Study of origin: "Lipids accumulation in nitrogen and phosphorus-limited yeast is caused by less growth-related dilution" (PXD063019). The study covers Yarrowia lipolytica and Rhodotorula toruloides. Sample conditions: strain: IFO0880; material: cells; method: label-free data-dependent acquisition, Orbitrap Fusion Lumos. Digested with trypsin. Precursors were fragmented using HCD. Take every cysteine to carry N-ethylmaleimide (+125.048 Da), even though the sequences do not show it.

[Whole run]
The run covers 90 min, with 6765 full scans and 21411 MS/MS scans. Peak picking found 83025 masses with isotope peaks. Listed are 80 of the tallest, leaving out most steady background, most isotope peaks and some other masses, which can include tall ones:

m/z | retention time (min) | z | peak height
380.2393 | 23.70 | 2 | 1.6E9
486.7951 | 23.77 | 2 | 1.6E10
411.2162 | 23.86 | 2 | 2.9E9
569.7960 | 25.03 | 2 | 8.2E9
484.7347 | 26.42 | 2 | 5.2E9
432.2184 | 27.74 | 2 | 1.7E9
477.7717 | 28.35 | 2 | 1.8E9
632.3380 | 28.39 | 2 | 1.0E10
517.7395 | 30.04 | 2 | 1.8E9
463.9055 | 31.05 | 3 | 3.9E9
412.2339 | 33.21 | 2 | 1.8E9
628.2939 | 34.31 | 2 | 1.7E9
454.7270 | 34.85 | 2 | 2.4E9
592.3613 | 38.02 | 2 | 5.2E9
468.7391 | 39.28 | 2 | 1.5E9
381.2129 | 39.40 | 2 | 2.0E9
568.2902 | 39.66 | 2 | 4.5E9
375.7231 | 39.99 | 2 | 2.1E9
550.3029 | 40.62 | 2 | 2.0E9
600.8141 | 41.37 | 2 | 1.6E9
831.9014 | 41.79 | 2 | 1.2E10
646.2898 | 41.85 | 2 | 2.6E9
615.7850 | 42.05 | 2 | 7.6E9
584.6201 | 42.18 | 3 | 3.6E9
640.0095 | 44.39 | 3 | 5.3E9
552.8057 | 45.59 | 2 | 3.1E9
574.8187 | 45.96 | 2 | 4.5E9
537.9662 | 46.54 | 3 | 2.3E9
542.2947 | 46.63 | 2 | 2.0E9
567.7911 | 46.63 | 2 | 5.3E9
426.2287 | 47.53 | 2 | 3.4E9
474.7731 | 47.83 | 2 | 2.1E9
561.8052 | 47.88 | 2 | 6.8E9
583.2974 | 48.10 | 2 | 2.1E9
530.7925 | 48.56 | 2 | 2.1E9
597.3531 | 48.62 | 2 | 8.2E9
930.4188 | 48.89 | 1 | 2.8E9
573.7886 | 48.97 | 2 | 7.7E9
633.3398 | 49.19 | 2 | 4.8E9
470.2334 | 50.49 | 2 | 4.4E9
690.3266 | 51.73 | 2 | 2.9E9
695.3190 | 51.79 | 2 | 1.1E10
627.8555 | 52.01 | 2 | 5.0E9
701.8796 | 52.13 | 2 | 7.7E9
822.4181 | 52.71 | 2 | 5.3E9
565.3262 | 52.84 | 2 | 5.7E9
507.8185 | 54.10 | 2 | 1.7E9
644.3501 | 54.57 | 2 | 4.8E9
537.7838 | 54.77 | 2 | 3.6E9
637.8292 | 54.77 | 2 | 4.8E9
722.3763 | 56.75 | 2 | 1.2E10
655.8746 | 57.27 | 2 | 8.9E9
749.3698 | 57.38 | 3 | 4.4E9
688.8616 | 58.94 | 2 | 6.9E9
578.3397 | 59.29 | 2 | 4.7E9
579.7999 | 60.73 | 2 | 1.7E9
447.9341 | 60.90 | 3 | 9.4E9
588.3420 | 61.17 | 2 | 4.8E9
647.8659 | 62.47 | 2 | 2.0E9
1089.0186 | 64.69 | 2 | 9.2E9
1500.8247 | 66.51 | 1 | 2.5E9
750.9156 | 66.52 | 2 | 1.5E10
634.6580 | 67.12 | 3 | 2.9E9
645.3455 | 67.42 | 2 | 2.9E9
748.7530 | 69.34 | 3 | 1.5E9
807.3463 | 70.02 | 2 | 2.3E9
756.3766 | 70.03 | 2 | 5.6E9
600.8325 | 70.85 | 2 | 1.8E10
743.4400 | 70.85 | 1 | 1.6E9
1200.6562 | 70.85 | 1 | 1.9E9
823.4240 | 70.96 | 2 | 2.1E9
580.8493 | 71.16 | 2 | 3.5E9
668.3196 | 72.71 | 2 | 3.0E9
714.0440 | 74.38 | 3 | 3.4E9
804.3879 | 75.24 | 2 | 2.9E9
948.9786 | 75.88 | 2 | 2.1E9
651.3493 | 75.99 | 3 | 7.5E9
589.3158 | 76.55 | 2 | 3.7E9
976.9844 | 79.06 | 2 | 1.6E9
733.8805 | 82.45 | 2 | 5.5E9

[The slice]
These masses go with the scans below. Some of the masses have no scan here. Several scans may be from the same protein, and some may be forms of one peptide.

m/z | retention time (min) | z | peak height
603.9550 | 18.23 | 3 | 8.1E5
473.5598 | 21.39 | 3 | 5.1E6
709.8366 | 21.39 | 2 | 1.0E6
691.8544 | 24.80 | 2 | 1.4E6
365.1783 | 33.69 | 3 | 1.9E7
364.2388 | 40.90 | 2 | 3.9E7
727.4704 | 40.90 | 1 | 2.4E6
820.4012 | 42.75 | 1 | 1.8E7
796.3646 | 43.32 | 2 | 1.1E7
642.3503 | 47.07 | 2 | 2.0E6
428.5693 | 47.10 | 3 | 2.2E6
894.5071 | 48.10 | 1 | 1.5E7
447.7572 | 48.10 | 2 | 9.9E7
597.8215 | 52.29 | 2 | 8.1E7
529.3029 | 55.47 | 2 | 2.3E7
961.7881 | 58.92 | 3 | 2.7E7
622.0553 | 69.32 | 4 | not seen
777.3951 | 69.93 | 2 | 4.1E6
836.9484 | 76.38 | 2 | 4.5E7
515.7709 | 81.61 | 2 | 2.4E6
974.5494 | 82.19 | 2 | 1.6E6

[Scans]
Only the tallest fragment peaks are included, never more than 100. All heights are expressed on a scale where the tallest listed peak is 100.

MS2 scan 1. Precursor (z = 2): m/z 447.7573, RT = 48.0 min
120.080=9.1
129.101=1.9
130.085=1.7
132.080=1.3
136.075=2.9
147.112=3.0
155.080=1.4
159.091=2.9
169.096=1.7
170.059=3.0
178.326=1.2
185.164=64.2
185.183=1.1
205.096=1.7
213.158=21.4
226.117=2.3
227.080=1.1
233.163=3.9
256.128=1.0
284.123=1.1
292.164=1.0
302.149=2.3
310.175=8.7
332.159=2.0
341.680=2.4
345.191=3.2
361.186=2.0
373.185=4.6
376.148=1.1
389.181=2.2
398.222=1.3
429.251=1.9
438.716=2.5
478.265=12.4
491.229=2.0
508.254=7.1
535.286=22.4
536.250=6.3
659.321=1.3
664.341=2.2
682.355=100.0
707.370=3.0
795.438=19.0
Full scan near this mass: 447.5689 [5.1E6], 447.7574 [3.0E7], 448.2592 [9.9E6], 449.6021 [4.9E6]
Interpretation: VLFGPAYK
Probability: 90%
Not ruled out: VIFGPAYK, 5%
Protein: orotate phosphoribosyltransferase (FGENESH: predicted gene_13.243, A0A0K3CPC3)
Assignments (best match):
120.08  imm F
129.10  y1-18
130.09  y1-17
136.08  imm Y
147.11  y1
155.08  internal GP
169.10  internal PA
185.16  a2
205.10  internal FG
213.16  b2
226.12  internal GPA
292.16  y2-18
302.15  internal FGP
310.18  y2
332.16  internal PAY
341.68  y6(2+)
373.19  internal FGPA
389.18  internal GPAY
398.22  y7(2+)
478.27  y4
535.29  y5
682.36  y6
795.44  y7

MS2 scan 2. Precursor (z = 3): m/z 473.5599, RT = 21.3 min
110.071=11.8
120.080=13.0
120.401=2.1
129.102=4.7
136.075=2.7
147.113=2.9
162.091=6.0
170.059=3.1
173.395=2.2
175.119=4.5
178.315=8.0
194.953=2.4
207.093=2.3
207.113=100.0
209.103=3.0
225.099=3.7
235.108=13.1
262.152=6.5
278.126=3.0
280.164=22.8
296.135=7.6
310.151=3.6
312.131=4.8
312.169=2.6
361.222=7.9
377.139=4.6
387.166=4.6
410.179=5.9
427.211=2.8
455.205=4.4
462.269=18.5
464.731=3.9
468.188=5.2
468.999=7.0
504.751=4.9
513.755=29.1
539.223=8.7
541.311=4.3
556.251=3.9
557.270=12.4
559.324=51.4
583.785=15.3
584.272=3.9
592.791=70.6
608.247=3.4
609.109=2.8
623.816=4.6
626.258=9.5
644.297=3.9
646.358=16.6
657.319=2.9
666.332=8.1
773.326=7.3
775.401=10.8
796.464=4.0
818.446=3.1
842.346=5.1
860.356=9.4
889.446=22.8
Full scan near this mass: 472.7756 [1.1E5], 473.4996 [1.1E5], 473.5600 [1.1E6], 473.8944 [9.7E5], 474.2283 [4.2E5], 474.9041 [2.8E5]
Interpretation: SFASHNESPTVSR
Probability: 99%
Protein: BY PROTMAP: gi|472583341|gb|EMS20984.1| ribonuclease III [Rhodosporidium toruloides NP11] gi|647401870|emb|CDR48225.1| RHTO0S16e03950g1_1 [Rhodosporidium toruloides] (FGENESH: predicted gene_2.170, A0A0K3C9D9)
Assignments:
110.07  imm H
120.08  imm F
175.12  y1
207.11  a2
225.10  internal SH
235.11  b2
262.15  y2
278.13  internal ASH-18
280.16  y5(2+)
296.14  internal ASH
361.22  y3
387.17  b7(2+)
410.18  internal ASHN
462.27  y4
468.19  internal SHNE
504.75  y9-18(2+)
513.76  y9(2+)
541.31  y5-18
557.27  y10(2+)
559.32  y5
583.79  y11-18(2+)
584.27  y11-17(2+)
592.79  y11(2+)
646.36  y6
657.32  y12-18(2+)
666.33  y12(2+)
773.33  b7
775.40  y7
842.35  b8-18
860.36  b8
889.45  y8

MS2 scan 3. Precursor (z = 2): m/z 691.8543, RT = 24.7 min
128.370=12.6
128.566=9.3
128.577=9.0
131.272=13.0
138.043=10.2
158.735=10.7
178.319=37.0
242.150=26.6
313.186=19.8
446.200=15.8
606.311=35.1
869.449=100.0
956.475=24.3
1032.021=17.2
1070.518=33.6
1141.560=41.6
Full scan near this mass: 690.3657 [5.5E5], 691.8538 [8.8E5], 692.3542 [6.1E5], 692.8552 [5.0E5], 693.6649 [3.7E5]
Interpretation: LQANSPAGPSSTPR
Probability: 90%
Protein: RHTO0S04e11034g1_1 (RHTO0S_04e11034g, A0A061AQL6)
Assignments:
242.15  b2
313.19  b3
869.45  y9
956.48  y10
1070.52  y11
1141.56  y12

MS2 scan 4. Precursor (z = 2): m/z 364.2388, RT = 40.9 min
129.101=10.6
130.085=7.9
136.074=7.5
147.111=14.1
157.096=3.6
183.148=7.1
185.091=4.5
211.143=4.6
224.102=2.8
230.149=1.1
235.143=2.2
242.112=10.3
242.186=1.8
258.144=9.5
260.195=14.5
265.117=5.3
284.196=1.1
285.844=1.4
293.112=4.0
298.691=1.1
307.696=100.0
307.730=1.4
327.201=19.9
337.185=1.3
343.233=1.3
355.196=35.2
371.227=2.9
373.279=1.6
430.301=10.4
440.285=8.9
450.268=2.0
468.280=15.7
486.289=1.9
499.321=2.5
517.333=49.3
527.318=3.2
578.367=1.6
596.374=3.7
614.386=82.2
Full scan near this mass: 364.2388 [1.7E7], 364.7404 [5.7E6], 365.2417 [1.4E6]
Interpretation: LPSGIIK
Probability: 99%
Protein: tRNA (adenine(58)-N(1))-methyltransferase non-catalytic subunit TRM6 (FGENESH: predicted gene_1.501, A0A0K3C818)
Assignments:
129.10  y1-18
130.09  y1-17
147.11  y1
157.10  internal PS-28
183.15  a2
185.09  internal PS
211.14  b2
224.10  internal PSG-18
242.11  internal PSG
242.19  y2-18
258.14  internal SGI
260.20  y2
284.20  internal GII
298.69  y6-18(2+)
307.70  y6(2+)
327.20  a4
337.19  b4-18
355.20  b4
371.23  internal SGII
373.28  y3
430.30  y4
440.29  a5
450.27  b5-18
468.28  b5
499.32  y5-18
517.33  y5
596.37  y6-18
614.39  y6

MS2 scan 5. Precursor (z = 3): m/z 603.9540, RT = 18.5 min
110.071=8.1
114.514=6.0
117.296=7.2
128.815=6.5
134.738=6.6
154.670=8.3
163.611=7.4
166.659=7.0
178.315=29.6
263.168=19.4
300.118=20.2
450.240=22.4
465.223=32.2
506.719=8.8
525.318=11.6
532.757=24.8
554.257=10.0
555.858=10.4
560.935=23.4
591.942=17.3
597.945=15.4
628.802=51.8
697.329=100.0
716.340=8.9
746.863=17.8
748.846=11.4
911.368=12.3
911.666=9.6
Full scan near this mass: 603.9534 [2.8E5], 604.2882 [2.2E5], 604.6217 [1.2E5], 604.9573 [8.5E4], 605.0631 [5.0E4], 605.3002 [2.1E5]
Interpretation: [+42.0106]-SSTVHANGDASSEPPRR
Probability: 90%
Protein: BY PROTMAP: gi|472583341|gb|EMS20984.1| ribonuclease III [Rhodosporidium toruloides NP11] gi|647401870|emb|CDR48225.1| RHTO0S16e03950g1_1 [Rhodosporidium toruloides] (FGENESH: predicted gene_2.170, A0A0K3C9D9)
Assignments:
110.07  imm H
263.17  y4(2+)
300.12  b3-18
450.24  y8(2+)
525.32  y4
554.26  b5
560.94  y16(3+)
597.95  precursor-18(3+)
628.80  y12(2+)
697.33  y13(2+)
746.86  y14(2+)
911.37  b9

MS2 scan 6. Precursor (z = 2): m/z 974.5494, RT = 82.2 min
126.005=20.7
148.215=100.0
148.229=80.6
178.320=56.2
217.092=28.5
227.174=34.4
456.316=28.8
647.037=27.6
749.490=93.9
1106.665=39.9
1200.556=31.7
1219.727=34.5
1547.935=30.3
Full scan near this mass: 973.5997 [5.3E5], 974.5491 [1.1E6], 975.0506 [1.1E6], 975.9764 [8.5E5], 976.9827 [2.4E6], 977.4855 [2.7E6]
Interpretation: MLNEIQLATNAPPVPVLK
Probability: 60%
Protein: a variant or close relative of RHTO0S04e11034g1_1 (RHTO0S_04e11034g, A0A061AQL6), if the peptide is right
Assignments:
456.32  y4
749.49  y7
1106.67  y11
1219.73  y12

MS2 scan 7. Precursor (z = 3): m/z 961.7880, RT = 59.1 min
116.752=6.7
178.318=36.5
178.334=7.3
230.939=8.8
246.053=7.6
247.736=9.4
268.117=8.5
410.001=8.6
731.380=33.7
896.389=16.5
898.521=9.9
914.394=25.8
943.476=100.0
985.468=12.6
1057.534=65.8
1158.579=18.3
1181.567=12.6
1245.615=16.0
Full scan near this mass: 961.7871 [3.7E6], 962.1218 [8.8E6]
Interpretation: HAPDSFASTPLGPDSSASTPASAPSFPQR
Probability: 60%
Protein: a variant or close relative of Myotubularin phosphatase domain-containing protein (Rt10032_c09g3899, A0A511KHN1), if the peptide is right
Assignments:
731.38  y6
896.39  b9-18
914.39  b9
985.47  y20(2+)
1057.53  y10
1158.58  y11
1181.57  b12
1245.62  y12

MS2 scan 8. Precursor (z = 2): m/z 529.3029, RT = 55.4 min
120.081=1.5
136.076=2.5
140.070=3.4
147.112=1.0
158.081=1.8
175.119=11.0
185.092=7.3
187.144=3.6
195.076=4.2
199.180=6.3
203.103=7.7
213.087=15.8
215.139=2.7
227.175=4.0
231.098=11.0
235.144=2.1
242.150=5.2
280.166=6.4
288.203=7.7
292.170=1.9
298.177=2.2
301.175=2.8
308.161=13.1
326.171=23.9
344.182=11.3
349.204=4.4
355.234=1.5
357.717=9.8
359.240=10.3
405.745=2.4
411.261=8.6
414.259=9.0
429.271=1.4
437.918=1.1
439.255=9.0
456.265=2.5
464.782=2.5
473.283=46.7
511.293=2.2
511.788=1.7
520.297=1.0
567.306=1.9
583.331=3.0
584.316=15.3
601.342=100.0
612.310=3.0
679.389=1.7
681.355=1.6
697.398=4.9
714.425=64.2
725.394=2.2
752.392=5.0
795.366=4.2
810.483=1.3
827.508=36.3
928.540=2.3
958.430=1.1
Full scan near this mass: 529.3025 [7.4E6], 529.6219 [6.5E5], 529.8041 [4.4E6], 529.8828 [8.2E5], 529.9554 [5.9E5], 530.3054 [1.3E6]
Interpretation: ETLLQNALR
Probability: 99%
Protein: G protein alpha subunit (FGENESH: predicted gene_9.290, A0A0K3CJE4)
Assignments:
175.12  y1
187.14  internal TL-28
199.18  internal LL-28
203.10  a2
213.09  b2-18
215.14  internal TL
227.18  internal LL
231.10  b2
242.15  internal LQ
288.20  y2
301.18  y5(2+)
326.17  b3-18
344.18  b3
349.20  y6-17(2+)
355.23  internal LLQ
357.72  y6(2+)
359.24  y3
405.75  y7-17(2+)
414.26  y7(2+)
439.26  b4-18
464.78  y8(2+)
473.28  y4
520.30  precursor-18(2+)
584.32  y5-17
601.34  y5
681.36  b6-18
697.40  y6-17
714.43  y6
752.39  b7-18
810.48  y7-17
827.51  y7

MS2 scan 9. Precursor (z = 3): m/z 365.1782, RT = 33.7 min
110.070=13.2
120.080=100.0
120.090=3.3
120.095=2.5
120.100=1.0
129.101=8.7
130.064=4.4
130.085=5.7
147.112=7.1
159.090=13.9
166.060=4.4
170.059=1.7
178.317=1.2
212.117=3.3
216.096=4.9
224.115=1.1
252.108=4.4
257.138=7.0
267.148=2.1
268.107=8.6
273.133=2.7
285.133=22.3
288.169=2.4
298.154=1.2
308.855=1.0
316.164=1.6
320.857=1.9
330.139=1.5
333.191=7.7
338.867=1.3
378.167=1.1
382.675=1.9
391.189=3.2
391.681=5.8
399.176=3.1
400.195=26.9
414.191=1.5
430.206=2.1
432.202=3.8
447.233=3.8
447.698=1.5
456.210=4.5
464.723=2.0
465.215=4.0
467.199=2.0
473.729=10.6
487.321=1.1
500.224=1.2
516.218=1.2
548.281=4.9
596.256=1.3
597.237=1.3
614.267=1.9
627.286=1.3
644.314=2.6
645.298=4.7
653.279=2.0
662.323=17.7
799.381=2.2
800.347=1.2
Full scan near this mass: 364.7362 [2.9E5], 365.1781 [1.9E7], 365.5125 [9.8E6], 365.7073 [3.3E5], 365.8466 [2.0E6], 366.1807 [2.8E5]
Interpretation: FFHNTNWK
Probability: 99%
Protein: fumarate reductase (NADH) (RHTO0S_11e07008g, A0A061B9B8)
Assignments:
110.07  imm H
120.08  imm F
129.10  y1-18
130.09  y1-17
147.11  y1
159.09  imm W
216.10  internal NT
224.12  internal HN-28
252.11  internal HN
257.14  internal FH-28
267.15  a2
285.13  internal FH
316.16  y2-17
330.14  internal NTN
333.19  y2
391.19  y6-18(2+)
391.68  y6-17(2+)
399.18  internal FHN
400.20  y6(2+)
414.19  b3-18
430.21  y3-17
432.20  b3
447.23  y3
464.72  y7-18(2+)
467.20  internal HNTN
473.73  y7(2+)
500.22  internal FHNT
516.22  internal NTNW
548.28  y4
644.31  y5-18
645.30  y5-17
662.32  y5
799.38  y6

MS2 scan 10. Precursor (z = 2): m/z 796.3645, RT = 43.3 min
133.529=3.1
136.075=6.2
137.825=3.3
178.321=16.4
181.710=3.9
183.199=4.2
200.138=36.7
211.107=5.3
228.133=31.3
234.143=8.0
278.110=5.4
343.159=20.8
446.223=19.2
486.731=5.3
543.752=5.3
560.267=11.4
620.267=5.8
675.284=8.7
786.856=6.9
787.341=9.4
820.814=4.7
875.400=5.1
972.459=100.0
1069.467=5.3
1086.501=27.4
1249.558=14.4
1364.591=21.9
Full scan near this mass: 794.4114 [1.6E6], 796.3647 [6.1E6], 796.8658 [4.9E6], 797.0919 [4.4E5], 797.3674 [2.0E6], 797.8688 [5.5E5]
Interpretation: NLDYNPSLDNPDSK
Probability: 99%
Protein: a variant or close relative of Myotubularin phosphatase domain-containing protein (Rt10032_c09g3899, A0A511KHN1)
Assignments:
136.08  imm Y
200.14  a2
211.11  b2-17
228.13  b2
234.14  y2
278.11  internal YN
343.16  b3
446.22  y4
486.73  y9(2+)
543.75  y10(2+)
560.27  y5
620.27  b5
675.28  y6
875.40  y8
972.46  y9
1069.47  y10-17
1086.50  y10
1249.56  y11
1364.59  y12

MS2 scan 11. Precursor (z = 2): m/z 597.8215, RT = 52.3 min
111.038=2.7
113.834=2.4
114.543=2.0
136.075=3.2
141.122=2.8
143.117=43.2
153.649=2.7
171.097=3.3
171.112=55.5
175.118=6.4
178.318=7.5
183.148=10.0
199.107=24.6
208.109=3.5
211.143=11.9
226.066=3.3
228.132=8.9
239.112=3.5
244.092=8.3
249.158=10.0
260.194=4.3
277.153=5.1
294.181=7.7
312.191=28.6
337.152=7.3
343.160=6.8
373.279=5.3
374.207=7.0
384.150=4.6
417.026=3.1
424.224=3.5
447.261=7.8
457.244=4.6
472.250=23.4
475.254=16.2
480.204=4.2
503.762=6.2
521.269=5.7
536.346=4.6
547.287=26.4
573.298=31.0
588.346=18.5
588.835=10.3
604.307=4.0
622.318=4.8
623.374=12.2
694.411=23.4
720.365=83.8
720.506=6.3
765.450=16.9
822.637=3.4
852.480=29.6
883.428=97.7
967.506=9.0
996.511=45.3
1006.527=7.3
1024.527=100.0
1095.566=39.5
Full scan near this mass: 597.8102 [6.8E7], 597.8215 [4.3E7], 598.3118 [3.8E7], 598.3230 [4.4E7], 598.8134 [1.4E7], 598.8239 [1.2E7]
Interpretation: VAGDSAASYLLK
Probability: 99%
Protein: fumarate reductase (NADH) (RHTO0S_11e07008g, A0A061B9B8)
Assignments:
136.08  imm Y
143.12  a2
171.11  b2
228.13  b3
244.09  internal AGD
249.16  internal YL-28
260.19  y2
277.15  internal YL
343.16  b4
373.28  y3
475.25  y9-18(2+)
503.76  y10-18(2+)
536.35  y4
623.37  y5
694.41  y6
765.45  y7
852.48  y8
967.51  y9
1006.53  y10-18
1024.53  y10
1095.57  y11
Likely interfering peptide: TPLYFTPAER (2+), giving y1 175.12, b2 199.11, b3 312.19, y4 472.25, y5 573.30, b5 622.32, y6 720.37, y7 883.43, y8 996.51

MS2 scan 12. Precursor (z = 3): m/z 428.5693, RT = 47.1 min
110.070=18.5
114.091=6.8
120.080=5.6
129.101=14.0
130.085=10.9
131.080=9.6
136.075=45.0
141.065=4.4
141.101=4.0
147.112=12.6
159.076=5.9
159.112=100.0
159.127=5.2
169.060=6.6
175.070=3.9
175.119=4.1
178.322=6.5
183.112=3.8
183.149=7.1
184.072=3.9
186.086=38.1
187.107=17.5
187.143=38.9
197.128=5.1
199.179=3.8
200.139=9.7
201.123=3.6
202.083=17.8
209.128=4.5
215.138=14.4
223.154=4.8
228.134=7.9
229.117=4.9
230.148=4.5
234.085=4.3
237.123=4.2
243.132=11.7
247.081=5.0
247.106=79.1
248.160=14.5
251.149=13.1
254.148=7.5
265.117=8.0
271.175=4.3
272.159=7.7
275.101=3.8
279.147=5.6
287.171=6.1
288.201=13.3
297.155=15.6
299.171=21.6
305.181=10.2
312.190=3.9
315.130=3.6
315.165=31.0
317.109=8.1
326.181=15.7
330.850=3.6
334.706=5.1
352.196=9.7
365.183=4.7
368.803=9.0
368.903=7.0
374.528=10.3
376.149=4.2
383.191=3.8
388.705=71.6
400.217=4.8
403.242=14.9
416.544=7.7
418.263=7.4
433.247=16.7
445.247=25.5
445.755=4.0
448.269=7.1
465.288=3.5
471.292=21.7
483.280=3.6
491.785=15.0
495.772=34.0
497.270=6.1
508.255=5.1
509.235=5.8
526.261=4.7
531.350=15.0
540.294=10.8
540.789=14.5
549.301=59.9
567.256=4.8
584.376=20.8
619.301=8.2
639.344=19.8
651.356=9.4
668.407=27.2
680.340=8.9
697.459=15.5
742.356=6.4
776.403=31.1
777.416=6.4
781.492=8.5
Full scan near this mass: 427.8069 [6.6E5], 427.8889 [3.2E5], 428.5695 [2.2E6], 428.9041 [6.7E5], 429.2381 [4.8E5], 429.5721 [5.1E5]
Interpretation: SVDSNLHLLGTK
Probability: 99%
Protein: Uncharacterized protein (FGENESH: predicted gene_7.132, A0A0K3CL04)
Assignments:
110.07  imm H
129.10  y1-18
130.09  y1-17
147.11  y1
159.11  a2
187.11  b2
201.12  y4-17(2+)
230.15  y2-18
248.16  y2
287.17  y3-18
297.16  internal SNL-18
305.18  y3
315.17  internal SNL
317.11  internal DSN
334.71  y6(2+)
418.26  y4
448.27  y8(2+)
483.28  y9-17(2+)
491.79  y9(2+)
531.35  y5
540.29  y10-18(2+)
540.79  y10-17(2+)
549.30  y10(2+)
668.41  y6
781.49  y7
Likely interfering peptide: SALLGPGLK (2+), giving b2 159.08, b3 272.16, y5 471.29, y6 584.38, y7 697.46

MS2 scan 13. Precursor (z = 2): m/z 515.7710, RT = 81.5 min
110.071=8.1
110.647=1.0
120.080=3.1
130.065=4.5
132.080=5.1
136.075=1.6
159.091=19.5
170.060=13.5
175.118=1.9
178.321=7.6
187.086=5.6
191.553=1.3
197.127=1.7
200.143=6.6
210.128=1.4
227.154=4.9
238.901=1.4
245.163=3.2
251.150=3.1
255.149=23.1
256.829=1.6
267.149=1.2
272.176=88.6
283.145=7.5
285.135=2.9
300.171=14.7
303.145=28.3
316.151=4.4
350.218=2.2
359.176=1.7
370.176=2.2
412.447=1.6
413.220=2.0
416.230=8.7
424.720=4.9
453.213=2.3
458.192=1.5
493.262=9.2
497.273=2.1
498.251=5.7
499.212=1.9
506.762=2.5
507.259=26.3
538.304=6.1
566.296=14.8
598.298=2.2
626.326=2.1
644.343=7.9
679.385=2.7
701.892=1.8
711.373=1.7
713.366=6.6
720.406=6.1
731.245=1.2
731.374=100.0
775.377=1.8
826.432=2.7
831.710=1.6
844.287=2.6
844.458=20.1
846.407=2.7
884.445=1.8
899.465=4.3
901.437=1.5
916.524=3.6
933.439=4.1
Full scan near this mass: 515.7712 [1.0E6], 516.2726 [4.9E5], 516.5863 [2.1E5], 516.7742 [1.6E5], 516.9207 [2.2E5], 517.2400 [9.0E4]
Interpretation: WISEVLHF
Probability: 99%
Protein: RHTO0S09e04764g1_1 (RHTO0S_09e04764g, A0A061BC26)
Assignments:
110.07  imm H
120.08  imm F
159.09  imm W
251.15  internal LH
272.18  a2
285.14  y2-18
300.17  b2
303.15  y2
316.15  internal SEV
350.22  internal VLH
416.23  y3
506.76  precursor-18(2+)
507.26  precursor-17(2+)
626.33  y5-18
644.34  y5
713.37  y6-18
731.37  y6
844.46  y7

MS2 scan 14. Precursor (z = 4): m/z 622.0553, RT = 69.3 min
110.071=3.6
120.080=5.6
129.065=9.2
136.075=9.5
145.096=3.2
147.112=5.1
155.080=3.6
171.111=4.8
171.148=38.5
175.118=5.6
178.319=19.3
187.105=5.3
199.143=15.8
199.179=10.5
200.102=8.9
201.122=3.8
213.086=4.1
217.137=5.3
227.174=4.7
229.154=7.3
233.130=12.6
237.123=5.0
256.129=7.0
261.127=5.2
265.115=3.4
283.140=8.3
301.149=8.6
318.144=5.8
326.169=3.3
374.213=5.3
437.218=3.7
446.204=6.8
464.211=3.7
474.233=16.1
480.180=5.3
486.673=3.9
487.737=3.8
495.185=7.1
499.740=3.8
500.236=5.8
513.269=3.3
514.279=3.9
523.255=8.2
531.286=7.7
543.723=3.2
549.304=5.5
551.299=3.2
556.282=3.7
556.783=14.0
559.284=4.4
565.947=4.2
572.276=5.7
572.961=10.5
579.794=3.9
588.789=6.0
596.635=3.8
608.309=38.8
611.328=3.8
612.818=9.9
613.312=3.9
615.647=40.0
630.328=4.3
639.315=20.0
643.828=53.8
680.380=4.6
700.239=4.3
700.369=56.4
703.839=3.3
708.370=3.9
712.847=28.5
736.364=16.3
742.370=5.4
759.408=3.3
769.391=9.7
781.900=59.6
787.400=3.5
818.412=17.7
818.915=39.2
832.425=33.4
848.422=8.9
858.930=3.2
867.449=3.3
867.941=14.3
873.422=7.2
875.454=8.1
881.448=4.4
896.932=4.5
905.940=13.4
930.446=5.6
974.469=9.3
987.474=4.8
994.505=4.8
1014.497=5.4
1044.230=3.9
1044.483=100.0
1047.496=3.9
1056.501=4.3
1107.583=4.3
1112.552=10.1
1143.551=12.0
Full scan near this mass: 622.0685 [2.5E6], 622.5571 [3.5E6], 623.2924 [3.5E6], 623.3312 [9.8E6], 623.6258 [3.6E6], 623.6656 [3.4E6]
Interpretation: M[+15.9949]ILSDVDGTLFTDAHELHPTTR
Probability: 99%
Protein: BY PROTMAP: gi|472584915|gb|EMS22490.1| HAD-superfamily hydrolase, subfamily IIB [Rhodosporidium toruloides NP11] gi|647400949|emb|CDR46822.1| RHTO0S13e02256g1_1 [Rhodosporidium toruloides] (FGENESH: predicted gene_16.150, A0A0K3CQJ0)
Assignments:
110.07  imm H
120.08  imm F
175.12  y1
233.13  a2
261.13  b2
374.21  b3
513.27  y13(3+)
531.29  y9(2+)
565.95  y15(3+)
579.79  y10-18(2+)
588.79  y10(2+)
611.33  y5
639.32  y11(2+)
703.84  y12-18(2+)
712.85  y12(2+)
742.37  y20(3+)
769.39  y13(2+)
848.42  y15(2+)
896.93  y16-18(2+)
905.94  y16(2+)
1047.50  y19-18(2+)
1056.50  y19(2+)

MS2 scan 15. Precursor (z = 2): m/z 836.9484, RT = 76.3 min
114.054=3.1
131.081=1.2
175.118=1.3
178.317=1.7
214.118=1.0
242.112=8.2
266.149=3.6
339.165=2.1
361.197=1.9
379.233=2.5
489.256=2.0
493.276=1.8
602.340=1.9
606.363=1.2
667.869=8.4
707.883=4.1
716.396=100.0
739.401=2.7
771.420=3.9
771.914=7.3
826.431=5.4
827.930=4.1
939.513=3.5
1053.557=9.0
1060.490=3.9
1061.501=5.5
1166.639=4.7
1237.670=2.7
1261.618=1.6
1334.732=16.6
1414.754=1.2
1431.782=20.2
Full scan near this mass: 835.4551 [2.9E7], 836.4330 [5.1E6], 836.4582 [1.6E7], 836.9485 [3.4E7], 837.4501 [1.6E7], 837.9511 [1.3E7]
Interpretation: [+42.0106]-AQPPALNLSHLQWR
Probability: 99%
Protein: Mediator of RNA polymerase II transcription subunit 6 (FGENESH: predicted gene_4.19, A0A0K3CCT0)
Assignments:
114.05  b1
175.12  y1
214.12  a2
242.11  b2
266.15  internal PPA
339.17  b3
361.20  y2
379.23  internal PPAL
489.26  y3
493.28  internal PPALN
602.34  y4
606.36  internal PPALNL
667.87  y11(2+)
707.88  y12-17(2+)
716.40  y12(2+)
739.40  y5
771.42  y13-18(2+)
771.91  y13-17(2+)
826.43  y6
939.51  y7
1053.56  y8
1166.64  y9
1237.67  y10
1334.73  y11
1414.75  y12-17
1431.78  y12

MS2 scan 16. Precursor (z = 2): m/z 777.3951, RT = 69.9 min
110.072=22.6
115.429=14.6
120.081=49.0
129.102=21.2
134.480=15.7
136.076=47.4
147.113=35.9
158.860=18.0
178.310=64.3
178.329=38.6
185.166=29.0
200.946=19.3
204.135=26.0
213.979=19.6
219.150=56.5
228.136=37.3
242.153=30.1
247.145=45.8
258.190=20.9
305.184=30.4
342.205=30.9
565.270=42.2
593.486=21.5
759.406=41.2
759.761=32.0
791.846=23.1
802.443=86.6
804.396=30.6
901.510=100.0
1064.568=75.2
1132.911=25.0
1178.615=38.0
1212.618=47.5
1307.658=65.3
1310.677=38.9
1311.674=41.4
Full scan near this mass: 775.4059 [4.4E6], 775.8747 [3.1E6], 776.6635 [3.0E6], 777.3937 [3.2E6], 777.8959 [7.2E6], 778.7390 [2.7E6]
Interpretation: VFENYVADVVVDGK
Probability: 99%
Protein: RHTO0S09e04764g1_1 (RHTO0S_09e04764g, A0A061BC26)
Assignments:
120.08  imm F
129.10  y1-18
136.08  imm Y
147.11  y1
204.14  y2
219.15  a2
247.15  b2
802.44  y8
901.51  y9
1064.57  y10
1178.62  y11
1307.66  y12

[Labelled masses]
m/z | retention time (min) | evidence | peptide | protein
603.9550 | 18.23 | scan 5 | [+42.0106]-SSTVHANGDASSEPPRR | BY PROTMAP: gi|472583341|gb|EMS20984.1| ribonuclease III [Rhodosporidium toruloides NP11] gi|647401870|emb|CDR48225.1| RHTO0S16e03950g1_1 [Rhodosporidium toruloides] (A0A0K3C9D9)
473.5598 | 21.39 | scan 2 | SFASHNESPTVSR | BY PROTMAP: gi|472583341|gb|EMS20984.1| ribonuclease III [Rhodosporidium toruloides NP11] gi|647401870|emb|CDR48225.1| RHTO0S16e03950g1_1 [Rhodosporidium toruloides] (A0A0K3C9D9)
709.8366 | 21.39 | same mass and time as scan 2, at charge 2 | SFASHNESPTVSR | BY PROTMAP: gi|472583341|gb|EMS20984.1| ribonuclease III [Rhodosporidium toruloides NP11] gi|647401870|emb|CDR48225.1| RHTO0S16e03950g1_1 [Rhodosporidium toruloides] (A0A0K3C9D9)
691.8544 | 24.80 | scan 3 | LQANSPAGPSSTPR | RHTO0S04e11034g1_1 (A0A061AQL6)
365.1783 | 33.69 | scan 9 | FFHNTNWK | fumarate reductase (NADH) (A0A061B9B8)
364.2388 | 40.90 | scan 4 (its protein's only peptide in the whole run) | LPSGIIK | tRNA (adenine(58)-N(1))-methyltransferase non-catalytic subunit TRM6 (A0A0K3C818) (rests on one peptide)
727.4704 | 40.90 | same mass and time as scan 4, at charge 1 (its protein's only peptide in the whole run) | LPSGIIK | tRNA (adenine(58)-N(1))-methyltransferase non-catalytic subunit TRM6 (A0A0K3C818) (rests on one peptide)
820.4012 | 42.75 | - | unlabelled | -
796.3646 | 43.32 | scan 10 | NLDYNPSLDNPDSK | a variant or close relative of Myotubularin phosphatase domain-containing protein (A0A511KHN1)
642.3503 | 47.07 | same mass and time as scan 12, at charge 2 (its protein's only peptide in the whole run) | SVDSNLHLLGTK | Uncharacterized protein (A0A0K3CL04) (rests on one peptide)
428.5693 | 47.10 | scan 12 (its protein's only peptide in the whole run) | SVDSNLHLLGTK | Uncharacterized protein (A0A0K3CL04) (rests on one peptide)
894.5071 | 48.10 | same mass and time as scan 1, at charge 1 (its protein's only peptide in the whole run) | VLFGPAYK | orotate phosphoribosyltransferase (A0A0K3CPC3) (rests on one peptide)
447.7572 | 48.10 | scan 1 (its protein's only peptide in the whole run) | VLFGPAYK | orotate phosphoribosyltransferase (A0A0K3CPC3) (rests on one peptide)
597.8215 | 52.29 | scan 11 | VAGDSAASYLLK | fumarate reductase (NADH) (A0A061B9B8)
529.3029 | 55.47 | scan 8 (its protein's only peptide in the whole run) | ETLLQNALR | G protein alpha subunit (A0A0K3CJE4) (rests on one peptide)
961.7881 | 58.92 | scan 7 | HAPDSFASTPLGPDSSASTPASAPSFPQR (uncertain) | a variant or close relative of Myotubularin phosphatase domain-containing protein (A0A511KHN1), if the peptide is right
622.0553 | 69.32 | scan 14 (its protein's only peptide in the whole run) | M[+15.9949]ILSDVDGTLFTDAHELHPTTR | BY PROTMAP: gi|472584915|gb|EMS22490.1| HAD-superfamily hydrolase, subfamily IIB [Rhodosporidium toruloides NP11] gi|647400949|emb|CDR46822.1| RHTO0S13e02256g1_1 [Rhodosporidium toruloides] (A0A0K3CQJ0) (rests on one peptide)
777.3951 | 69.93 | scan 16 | VFENYVADVVVDGK | RHTO0S09e04764g1_1 (A0A061BC26)
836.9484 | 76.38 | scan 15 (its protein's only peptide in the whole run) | [+42.0106]-AQPPALNLSHLQWR | Mediator of RNA polymerase II transcription subunit 6 (A0A0K3CCT0) (rests on one peptide)
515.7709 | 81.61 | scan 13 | WISEVLHF | RHTO0S09e04764g1_1 (A0A061BC26)
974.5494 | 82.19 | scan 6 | MLNEIQLATNAPPVPVLK (uncertain) | a variant or close relative of RHTO0S04e11034g1_1 (A0A061AQL6), if the peptide is right

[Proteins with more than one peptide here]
- Scans 2 and 5: 2 peptides of BY PROTMAP: gi|472583341|gb|EMS20984.1| ribonuclease III [Rhodosporidium toruloides NP11] gi|647401870|emb|CDR48225.1| RHTO0S16e03950g1_1 [Rhodosporidium toruloides] (FGENESH: predicted gene_2.170, A0A0K3C9D9). These scans cover residues 2-18 and 51-63 of its 540 residues.
- Scans 9 and 11: 2 peptides of fumarate reductase (NADH) (RHTO0S_11e07008g, A0A061B9B8). These scans cover residues 375-382 and 453-464 of its 633 residues.
- Scans 13 and 16: 2 peptides of RHTO0S09e04764g1_1 (RHTO0S_09e04764g, A0A061BC26). These scans cover residues 38-51 and 99-106 of its 194 residues.